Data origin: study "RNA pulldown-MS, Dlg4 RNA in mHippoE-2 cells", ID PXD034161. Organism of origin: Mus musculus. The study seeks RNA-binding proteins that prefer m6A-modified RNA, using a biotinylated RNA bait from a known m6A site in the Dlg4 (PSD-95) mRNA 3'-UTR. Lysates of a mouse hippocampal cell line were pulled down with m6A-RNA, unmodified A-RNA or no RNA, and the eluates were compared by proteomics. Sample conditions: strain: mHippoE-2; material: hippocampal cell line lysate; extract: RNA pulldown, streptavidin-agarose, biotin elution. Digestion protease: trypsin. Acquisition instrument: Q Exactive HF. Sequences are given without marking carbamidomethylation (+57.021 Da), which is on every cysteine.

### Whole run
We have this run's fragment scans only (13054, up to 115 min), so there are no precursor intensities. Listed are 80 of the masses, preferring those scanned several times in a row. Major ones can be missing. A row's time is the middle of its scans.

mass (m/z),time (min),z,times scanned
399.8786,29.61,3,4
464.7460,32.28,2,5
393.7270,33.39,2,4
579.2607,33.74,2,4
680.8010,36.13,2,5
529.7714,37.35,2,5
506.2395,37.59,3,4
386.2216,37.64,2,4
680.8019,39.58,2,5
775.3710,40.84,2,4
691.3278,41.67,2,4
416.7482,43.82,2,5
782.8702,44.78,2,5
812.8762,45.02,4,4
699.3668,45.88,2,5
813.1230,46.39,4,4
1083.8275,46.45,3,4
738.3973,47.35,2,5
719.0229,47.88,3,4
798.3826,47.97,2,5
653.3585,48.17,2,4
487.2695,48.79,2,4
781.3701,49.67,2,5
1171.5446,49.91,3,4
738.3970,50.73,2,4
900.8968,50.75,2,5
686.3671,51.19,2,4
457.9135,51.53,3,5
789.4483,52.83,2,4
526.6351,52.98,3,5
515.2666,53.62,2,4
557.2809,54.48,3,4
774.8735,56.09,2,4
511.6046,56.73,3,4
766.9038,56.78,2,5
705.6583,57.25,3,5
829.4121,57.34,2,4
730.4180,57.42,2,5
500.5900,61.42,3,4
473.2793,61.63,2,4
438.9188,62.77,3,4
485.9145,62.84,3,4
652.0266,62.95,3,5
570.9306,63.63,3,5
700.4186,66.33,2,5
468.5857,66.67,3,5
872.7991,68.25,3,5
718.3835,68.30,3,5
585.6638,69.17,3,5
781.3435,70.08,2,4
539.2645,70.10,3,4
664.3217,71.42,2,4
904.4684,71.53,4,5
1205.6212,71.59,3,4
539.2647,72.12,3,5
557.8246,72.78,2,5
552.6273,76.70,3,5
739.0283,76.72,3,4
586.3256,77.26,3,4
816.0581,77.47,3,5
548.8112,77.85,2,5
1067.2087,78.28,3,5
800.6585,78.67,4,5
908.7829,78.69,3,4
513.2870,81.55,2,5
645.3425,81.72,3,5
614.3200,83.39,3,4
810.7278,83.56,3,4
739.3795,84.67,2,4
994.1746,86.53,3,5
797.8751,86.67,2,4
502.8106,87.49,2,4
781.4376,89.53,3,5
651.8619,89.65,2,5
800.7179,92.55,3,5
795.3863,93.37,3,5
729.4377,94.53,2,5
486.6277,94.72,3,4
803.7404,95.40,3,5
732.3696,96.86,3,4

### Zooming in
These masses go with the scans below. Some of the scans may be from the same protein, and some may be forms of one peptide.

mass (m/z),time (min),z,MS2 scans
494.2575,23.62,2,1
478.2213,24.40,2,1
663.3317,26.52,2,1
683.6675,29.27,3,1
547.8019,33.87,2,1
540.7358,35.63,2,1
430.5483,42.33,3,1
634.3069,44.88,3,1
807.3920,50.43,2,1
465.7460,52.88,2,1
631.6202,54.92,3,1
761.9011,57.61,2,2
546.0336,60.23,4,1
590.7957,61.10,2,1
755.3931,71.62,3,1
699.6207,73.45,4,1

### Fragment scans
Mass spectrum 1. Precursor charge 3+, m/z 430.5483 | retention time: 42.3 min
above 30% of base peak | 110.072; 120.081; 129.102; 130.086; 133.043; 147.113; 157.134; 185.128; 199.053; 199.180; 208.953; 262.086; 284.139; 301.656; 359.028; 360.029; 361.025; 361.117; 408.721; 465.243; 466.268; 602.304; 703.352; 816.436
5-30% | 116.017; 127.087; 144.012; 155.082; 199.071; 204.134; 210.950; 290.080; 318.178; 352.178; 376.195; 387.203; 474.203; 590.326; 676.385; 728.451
Interpreted peaks:
- imm(H), 110.072
- imm(F), 120.081
- y1-H2O, 129.102
- y1-NH3, 130.086
- a1, 133.043
- y1, 147.113
- AI-CO internal, 157.134
- AI internal, 185.128
- y2, 204.134
- a2, 262.086
- b2, 290.080
- y5++, 301.656
- y3, 318.178
- y6++, 352.178
- b3, 361.117
- y7++, 408.721
- y4, 465.243
- b4, 474.203
- y5, 602.304
- y6, 703.352
- y7, 816.436
First choice: CEAIITHFNGK
Conf.: very strong

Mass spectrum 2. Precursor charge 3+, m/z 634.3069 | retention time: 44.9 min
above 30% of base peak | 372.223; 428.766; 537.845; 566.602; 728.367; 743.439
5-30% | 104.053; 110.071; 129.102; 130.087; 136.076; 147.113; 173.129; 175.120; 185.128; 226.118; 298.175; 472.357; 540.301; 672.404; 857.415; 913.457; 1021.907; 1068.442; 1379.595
Interpreted peaks:
- imm(M), 104.053
- y1-H2O, 129.102
- y1-NH3, 130.087
- y1, 147.113
- QP internal, 226.118
- b3, 298.175
- y3, 372.223
- b5, 540.301
- y6, 728.367
- y7, 857.415
- b9, 913.457
First choice: SPLIESTANMENNQPQK
Conf.: strong

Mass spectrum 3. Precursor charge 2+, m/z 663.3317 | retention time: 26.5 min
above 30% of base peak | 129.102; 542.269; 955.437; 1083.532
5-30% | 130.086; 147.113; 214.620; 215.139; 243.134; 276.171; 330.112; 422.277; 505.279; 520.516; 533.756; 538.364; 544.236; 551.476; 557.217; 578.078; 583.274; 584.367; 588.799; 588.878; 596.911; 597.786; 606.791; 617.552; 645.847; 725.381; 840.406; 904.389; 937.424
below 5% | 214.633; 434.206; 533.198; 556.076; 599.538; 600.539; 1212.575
Interpreted peaks:
- y1-H2O, 129.102
- y1-NH3, 130.086
- y1, 147.113
- a2, 215.139
- b2, 243.134
- FK internal, 276.171
- y3, 422.277
- y9-NH3++, 533.756
- y9++, 542.269
- b5-H2O, 583.274
- y10-H2O++, 597.786
- y10++, 606.791
- y6, 725.381
- y7, 840.406
- b8, 904.389
- y8-H2O, 937.424
- y8, 955.437
- y9, 1083.532
- y10, 1212.575
First choice: LEKDDSTDFKK
Conf.: very strong

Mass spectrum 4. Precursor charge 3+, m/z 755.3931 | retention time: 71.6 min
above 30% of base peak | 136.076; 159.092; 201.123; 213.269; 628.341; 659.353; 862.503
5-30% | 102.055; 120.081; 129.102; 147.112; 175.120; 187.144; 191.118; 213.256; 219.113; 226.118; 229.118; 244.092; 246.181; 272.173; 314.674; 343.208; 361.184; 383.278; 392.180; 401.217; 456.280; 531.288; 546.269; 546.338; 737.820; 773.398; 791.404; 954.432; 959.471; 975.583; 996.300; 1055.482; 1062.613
Interpreted peaks:
- imm(E), 102.055
- imm(F), 120.081
- y1-H2O, 129.102
- y1, 147.112
- y2, 246.181
- y4-NH3, 456.280
- b4, 546.269
- b5, 659.353
- b6, 773.398
- y7, 862.503
- y8, 975.583
- b9-H2O, 1055.482
- y9, 1062.613
First choice: RM(ox)EIINEGNESIEFIQVVK
Conf.: very strong

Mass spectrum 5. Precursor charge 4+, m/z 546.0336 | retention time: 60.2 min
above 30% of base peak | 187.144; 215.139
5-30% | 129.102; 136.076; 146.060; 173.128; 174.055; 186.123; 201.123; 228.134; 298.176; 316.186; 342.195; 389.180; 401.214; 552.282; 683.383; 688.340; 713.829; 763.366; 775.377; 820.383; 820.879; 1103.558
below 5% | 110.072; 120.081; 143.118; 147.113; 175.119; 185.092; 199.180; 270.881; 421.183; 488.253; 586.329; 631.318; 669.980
Interpreted peaks:
- imm(H), 110.072
- imm(Y), 136.076
- y1, 175.119
- GK internal, 186.123
- a2, 187.144
- b2, 215.139
- IN internal, 228.134
- b3-H2O, 298.176
- b3, 316.186
- y6++, 342.195
- y3, 401.214
- PHAD internal, 421.183
- y10++, 552.282
- y5, 586.329
- y6, 683.383
- y12++, 713.829
- y13++, 763.366
- y14++, 820.383
- y14++ isotope, 820.879
- y10, 1103.558
First choice: TLTLINVYCPHADPGKPER
Conf.: very strong

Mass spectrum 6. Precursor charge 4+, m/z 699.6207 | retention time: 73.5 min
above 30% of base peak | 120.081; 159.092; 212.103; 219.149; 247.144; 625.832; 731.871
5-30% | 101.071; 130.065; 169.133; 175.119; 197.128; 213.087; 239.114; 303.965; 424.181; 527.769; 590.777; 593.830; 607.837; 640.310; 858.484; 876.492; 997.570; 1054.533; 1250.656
Interpreted peaks:
- imm(Q), 101.071
- imm(F), 120.081
- VP-CO internal, 169.133
- y1, 175.119
- VP internal, 197.128
- PN internal, 212.103
- PD internal, 213.087
- a2, 219.149
- HT internal, 239.114
- b2, 247.144
- PNPD internal, 424.181
- y8++, 527.769
- y10-CH4SO++, 593.830
- y10++, 625.832
- y12++, 731.871
- y8, 1054.533
- y10, 1250.656
First choice: VFGPTIVAHTVPNPDPVTM(ox)FQDIKR
Conf.: weak

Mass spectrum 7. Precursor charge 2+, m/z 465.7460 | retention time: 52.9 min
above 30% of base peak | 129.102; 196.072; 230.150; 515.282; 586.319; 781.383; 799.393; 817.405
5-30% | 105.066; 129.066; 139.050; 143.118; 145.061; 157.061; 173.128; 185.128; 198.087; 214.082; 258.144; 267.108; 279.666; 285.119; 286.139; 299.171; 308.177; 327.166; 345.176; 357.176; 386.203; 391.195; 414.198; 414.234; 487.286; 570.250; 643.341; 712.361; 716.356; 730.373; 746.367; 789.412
Interpreted peaks:
- y7, 716.356
First choice: TLNPAAMGR
Conf.: weak

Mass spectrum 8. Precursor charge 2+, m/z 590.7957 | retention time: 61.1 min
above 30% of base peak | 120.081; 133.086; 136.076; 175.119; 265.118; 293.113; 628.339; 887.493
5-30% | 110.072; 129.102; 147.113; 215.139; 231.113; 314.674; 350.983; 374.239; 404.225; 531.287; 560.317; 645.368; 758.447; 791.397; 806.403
Interpreted peaks: none
First choice: unidentified

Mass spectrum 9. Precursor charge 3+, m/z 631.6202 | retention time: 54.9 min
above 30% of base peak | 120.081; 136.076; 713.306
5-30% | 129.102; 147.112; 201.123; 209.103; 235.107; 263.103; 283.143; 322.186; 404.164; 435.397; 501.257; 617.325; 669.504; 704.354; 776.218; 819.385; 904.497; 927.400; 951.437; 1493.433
Interpreted peaks:
- imm(F), 120.081
- y1-H2O, 129.102
- imm(Y), 136.076
- y1, 147.112
- DF-CO internal, 235.107
- DF internal, 263.103
- y6, 617.325
- y7, 704.354
- b6, 713.306
- y8, 819.385
- b8, 927.400
First choice: CKGYGFVDFDSPSSAQK
Conf.: strong

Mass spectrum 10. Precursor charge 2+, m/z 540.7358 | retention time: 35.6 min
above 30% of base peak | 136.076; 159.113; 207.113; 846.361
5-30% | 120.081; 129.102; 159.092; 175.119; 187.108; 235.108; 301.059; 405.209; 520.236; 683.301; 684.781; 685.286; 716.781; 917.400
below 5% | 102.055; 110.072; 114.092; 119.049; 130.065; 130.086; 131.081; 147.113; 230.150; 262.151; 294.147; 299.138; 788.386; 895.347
Interpreted peaks:
- imm(E), 102.055
- imm(Y), 136.076
- y1, 175.119
- a2, 207.113
- b2, 235.108
- y3, 405.209
- y4, 520.236
- y5, 683.301
- y6, 846.361
- y7, 917.400
First choice: YAYYDTER
Conf.: very strong

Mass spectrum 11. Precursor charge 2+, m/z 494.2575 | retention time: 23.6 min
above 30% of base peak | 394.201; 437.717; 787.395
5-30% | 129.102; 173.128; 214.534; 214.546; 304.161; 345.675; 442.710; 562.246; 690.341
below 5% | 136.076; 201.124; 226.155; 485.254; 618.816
Interpreted peaks:
- a2, 173.128
- b2, 201.124
- PK internal, 226.155
- y2, 304.161
- y5++, 345.675
- y6++, 394.201
- y7++, 437.717
- precursor-H2O++, 485.254
- y4, 562.246
- y5, 690.341
- y6, 787.395
First choice: ISPKEEER
Conf.: very strong

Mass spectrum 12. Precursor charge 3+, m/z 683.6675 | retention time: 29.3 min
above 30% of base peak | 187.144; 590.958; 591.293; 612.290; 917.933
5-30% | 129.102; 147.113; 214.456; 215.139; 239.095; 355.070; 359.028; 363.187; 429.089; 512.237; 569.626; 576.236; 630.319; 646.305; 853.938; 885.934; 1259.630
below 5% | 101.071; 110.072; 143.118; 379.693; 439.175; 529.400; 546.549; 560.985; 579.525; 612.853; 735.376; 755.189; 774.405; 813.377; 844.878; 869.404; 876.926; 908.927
Interpreted peaks:
- imm(Q), 101.071
- imm(H), 110.072
- y1-H2O, 129.102
- y1, 147.113
- a2, 187.144
- b2, 215.139
- y3, 363.187
- PGM(ox)H internal, 439.175
- PGM(ox)HH internal, 576.236
- y16+++, 612.290
- y11++, 630.319
- y6, 646.305
- y7, 774.405
- y15++, 869.404
- y16-CH4SO++, 885.934
- y16-H2O++, 908.927
- y16++, 917.933
- y11, 1259.630
First choice: TLPGM(ox)HHPIQM(ox)KPADSEK
Conf.: strong

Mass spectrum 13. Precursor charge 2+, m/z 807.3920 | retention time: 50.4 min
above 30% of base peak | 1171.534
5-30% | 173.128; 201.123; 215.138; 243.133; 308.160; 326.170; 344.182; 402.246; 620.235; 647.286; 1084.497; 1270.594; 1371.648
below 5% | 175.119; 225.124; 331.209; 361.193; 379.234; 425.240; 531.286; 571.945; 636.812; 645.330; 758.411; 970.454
Interpreted peaks:
- TV-CO internal, 173.128
- y1, 175.119
- TV internal, 201.123
- a2, 215.138
- b2-H2O, 225.124
- b2, 243.133
- b3-H2O, 326.170
- b3, 344.182
- b4-H2O, 425.240
- y9, 1171.534
- y10, 1270.594
- y11, 1371.648
First choice: ELTVDNSFEFEKR
Conf.: strong

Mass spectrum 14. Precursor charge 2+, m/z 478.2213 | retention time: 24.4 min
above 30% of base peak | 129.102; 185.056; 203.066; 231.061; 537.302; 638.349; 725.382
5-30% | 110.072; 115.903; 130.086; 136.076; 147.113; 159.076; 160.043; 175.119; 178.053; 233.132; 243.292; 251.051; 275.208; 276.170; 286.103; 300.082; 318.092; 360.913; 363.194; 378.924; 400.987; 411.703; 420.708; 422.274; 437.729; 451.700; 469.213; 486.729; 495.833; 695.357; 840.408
Compared with scan 3, the neutral mass is about 370.22 Da lighter. Recurring here: scan 3's y1, y3, y6 and y7.
Interpreted peaks:
- y1-H2O, 129.102
- y1-NH3, 130.086
- y1, 147.113
- a2, 203.066
- b2, 231.061
- y2, 275.208
- FK internal, 276.170
- b3-H2O, 300.082
- b3, 318.092
- y6++, 363.194
- y7-H2O++, 411.703
- y7++, 420.708
- y3, 422.274
- precursor-H2O++, 469.213
- y4, 537.302
- y5, 638.349
- y6, 725.382
- y7, 840.408
First choice: DDSTDFKK
Conf.: very strong

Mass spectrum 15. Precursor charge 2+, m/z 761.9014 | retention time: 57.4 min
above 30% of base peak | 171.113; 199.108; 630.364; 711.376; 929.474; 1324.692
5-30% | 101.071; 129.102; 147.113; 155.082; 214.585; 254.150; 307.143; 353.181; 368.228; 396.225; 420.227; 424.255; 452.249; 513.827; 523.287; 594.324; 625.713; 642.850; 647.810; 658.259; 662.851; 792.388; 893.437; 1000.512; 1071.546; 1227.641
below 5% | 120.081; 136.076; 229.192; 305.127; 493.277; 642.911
Interpreted peaks:
- y1-H2O, 129.102
- y1, 147.113
- PG internal, 155.082
- a2, 171.113
- b2, 199.108
- PGV internal, 254.150
- y2, 307.143
- b4, 353.181
- PGVAA internal, 396.225
- y3, 420.227
- a5, 424.255
- b5, 452.249
- PPGVAA internal, 493.277
- b6, 523.287
- b7, 594.324
- y5, 630.364
- y13++, 662.851
- y14++, 711.376
- b10, 893.437
- y8, 929.474
- y9, 1000.512
- y10, 1071.546
- y12, 1227.641
- y13, 1324.692
First choice: TPPGVAAPSDPLLCK
Conf.: very strong

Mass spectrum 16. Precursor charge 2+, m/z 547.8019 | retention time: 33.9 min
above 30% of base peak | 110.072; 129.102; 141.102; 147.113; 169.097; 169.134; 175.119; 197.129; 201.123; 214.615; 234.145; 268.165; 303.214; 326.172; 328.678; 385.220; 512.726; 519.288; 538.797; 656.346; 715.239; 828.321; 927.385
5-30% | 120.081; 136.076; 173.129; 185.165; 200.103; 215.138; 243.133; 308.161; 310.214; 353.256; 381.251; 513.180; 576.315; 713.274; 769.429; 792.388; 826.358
Interpreted peaks:
- imm(H), 110.072
- y1, 175.119
- TL-H2O internal, 197.129
- TL internal, 215.138
- y2, 303.214
- b3-H2O, 308.161
- b3, 326.172
- y5++, 328.678
- y6++, 385.220
- y4, 519.288
- precursor-H2O++, 538.797
- b5, 576.315
- y5, 656.346
- y6, 769.429
- b7, 792.388
First choice: (pyro)-QTLLHSEKR
Conf.: very strong

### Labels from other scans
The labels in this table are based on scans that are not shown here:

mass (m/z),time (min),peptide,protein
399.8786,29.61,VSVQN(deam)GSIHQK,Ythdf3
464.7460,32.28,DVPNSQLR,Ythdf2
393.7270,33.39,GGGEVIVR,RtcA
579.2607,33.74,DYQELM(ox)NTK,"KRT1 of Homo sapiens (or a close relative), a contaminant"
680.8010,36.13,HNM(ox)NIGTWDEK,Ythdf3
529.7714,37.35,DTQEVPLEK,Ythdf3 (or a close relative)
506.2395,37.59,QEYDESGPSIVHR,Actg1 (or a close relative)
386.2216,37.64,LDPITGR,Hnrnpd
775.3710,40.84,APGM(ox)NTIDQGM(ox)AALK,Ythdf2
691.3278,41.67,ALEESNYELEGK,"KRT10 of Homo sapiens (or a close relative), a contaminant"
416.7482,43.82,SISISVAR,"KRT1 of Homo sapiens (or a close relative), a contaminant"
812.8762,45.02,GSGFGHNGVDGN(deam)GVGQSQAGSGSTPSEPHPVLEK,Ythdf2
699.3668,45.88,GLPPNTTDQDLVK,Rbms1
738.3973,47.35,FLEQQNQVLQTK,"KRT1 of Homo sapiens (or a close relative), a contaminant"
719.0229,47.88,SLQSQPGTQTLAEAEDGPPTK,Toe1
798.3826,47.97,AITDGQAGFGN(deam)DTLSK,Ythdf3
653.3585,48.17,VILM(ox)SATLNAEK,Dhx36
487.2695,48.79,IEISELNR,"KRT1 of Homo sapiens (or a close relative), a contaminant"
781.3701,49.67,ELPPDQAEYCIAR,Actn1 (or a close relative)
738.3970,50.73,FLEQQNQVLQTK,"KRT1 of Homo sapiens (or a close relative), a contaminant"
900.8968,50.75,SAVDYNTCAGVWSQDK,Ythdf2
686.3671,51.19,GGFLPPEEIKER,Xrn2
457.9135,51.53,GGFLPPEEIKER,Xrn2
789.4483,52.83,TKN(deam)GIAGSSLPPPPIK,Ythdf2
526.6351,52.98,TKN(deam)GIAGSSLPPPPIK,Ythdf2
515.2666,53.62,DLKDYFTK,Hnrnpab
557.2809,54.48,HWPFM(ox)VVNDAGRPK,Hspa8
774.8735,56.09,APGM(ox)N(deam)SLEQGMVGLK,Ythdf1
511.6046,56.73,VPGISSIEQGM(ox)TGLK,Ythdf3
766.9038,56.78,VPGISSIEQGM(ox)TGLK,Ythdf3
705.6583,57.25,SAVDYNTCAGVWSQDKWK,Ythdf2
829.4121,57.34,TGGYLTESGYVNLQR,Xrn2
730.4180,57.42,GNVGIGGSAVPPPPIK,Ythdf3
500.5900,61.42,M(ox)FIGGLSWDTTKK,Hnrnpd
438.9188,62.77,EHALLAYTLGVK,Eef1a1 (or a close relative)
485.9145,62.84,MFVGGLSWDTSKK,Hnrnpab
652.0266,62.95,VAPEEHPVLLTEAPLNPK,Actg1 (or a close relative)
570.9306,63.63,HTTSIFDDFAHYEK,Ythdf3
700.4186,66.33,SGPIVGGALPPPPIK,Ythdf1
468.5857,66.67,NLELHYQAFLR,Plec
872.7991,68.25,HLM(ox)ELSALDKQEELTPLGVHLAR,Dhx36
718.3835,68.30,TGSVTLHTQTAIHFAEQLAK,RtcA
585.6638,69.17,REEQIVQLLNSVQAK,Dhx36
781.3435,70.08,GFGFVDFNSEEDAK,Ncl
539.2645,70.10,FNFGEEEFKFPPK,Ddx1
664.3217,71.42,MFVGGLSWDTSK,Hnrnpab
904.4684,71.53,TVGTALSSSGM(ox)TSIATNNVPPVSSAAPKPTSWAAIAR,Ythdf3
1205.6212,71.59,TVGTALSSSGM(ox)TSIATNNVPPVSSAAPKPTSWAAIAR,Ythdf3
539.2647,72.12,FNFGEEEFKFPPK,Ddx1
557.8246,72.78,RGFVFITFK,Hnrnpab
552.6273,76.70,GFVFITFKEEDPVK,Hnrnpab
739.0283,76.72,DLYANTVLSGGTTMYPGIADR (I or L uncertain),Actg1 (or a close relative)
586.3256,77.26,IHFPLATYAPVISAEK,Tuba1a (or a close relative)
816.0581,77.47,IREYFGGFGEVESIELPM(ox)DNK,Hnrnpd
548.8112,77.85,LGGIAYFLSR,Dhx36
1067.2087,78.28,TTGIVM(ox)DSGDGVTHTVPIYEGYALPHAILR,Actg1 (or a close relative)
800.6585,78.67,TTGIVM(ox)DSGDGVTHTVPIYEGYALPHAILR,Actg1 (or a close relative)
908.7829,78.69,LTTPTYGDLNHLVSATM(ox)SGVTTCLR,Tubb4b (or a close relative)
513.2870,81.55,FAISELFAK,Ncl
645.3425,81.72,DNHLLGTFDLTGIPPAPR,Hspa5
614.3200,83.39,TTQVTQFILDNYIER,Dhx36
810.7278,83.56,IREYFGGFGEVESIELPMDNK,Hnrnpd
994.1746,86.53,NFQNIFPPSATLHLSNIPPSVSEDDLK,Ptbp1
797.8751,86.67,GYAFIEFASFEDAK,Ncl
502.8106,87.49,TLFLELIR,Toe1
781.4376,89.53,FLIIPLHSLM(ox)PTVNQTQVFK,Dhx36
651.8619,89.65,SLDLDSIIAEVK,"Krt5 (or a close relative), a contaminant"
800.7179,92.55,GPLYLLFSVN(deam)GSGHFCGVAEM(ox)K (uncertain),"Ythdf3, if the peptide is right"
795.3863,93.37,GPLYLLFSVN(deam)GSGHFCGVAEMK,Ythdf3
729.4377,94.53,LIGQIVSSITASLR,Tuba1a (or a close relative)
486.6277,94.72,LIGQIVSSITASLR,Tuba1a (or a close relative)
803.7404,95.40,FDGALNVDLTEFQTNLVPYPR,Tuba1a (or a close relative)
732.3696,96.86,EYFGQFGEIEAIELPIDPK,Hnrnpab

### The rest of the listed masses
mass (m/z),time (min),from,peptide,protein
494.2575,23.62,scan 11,ISPKEEER,Ppp1r12a
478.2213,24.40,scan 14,DDSTDFKK,Ppp1r12a
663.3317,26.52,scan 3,LEKDDSTDFKK,Ppp1r12a
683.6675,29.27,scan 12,TLPGM(ox)HHPIQM(ox)KPADSEK,Celf2
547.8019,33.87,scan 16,(pyro)-QTLLHSEKR,Ppp1r12a
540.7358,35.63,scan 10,YAYYDTER,Eif3f
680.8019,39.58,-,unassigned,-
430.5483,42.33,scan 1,CEAIITHFNGK,Rbms2
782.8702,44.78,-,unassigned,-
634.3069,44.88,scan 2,SPLIESTANMENNQPQK,Ppp1r12a
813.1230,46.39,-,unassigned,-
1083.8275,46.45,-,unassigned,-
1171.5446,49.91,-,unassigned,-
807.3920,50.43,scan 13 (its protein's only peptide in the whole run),ELTVDNSFEFEKR,Predicted gene 20509 (G3UZF1) (rests on one peptide)
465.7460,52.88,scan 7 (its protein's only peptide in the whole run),TLNPAAMGR (only a guess),"Maml3, if the peptide is right (rests on one peptide)"
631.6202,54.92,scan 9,CKGYGFVDFDSPSSAQK,Rbms2
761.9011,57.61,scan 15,TPPGVAAPSDPLLCK,Rbms2
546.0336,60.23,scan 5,TLTLINVYCPHADPGKPER,Apex2
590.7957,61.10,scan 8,unassigned,-
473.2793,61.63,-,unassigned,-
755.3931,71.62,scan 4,RM(ox)EIINEGNESIEFIQVVK,Racgap1
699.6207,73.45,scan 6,VFGPTIVAHTVPNPDPVTM(ox)FQDIKR (uncertain),"Racgap1, if the peptide is right"
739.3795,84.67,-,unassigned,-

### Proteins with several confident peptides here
- Scans 1, 9 and 15: 3 peptides of RNA-binding motif, single-stranded-interacting protein 2 (Rbms2, Q8VC70). These scans cover residues 98-114, 190-200 and 204-218 of its 383 residues.
- Scans 2, 3, 11, 14 and 16: 5 peptides of Protein phosphatase 1 regulatory subunit 12A (Ppp1r12a, Q9DBR7). These scans cover residues 287-295, 299-315, 421-428 and 923-933 of its 1029 residues.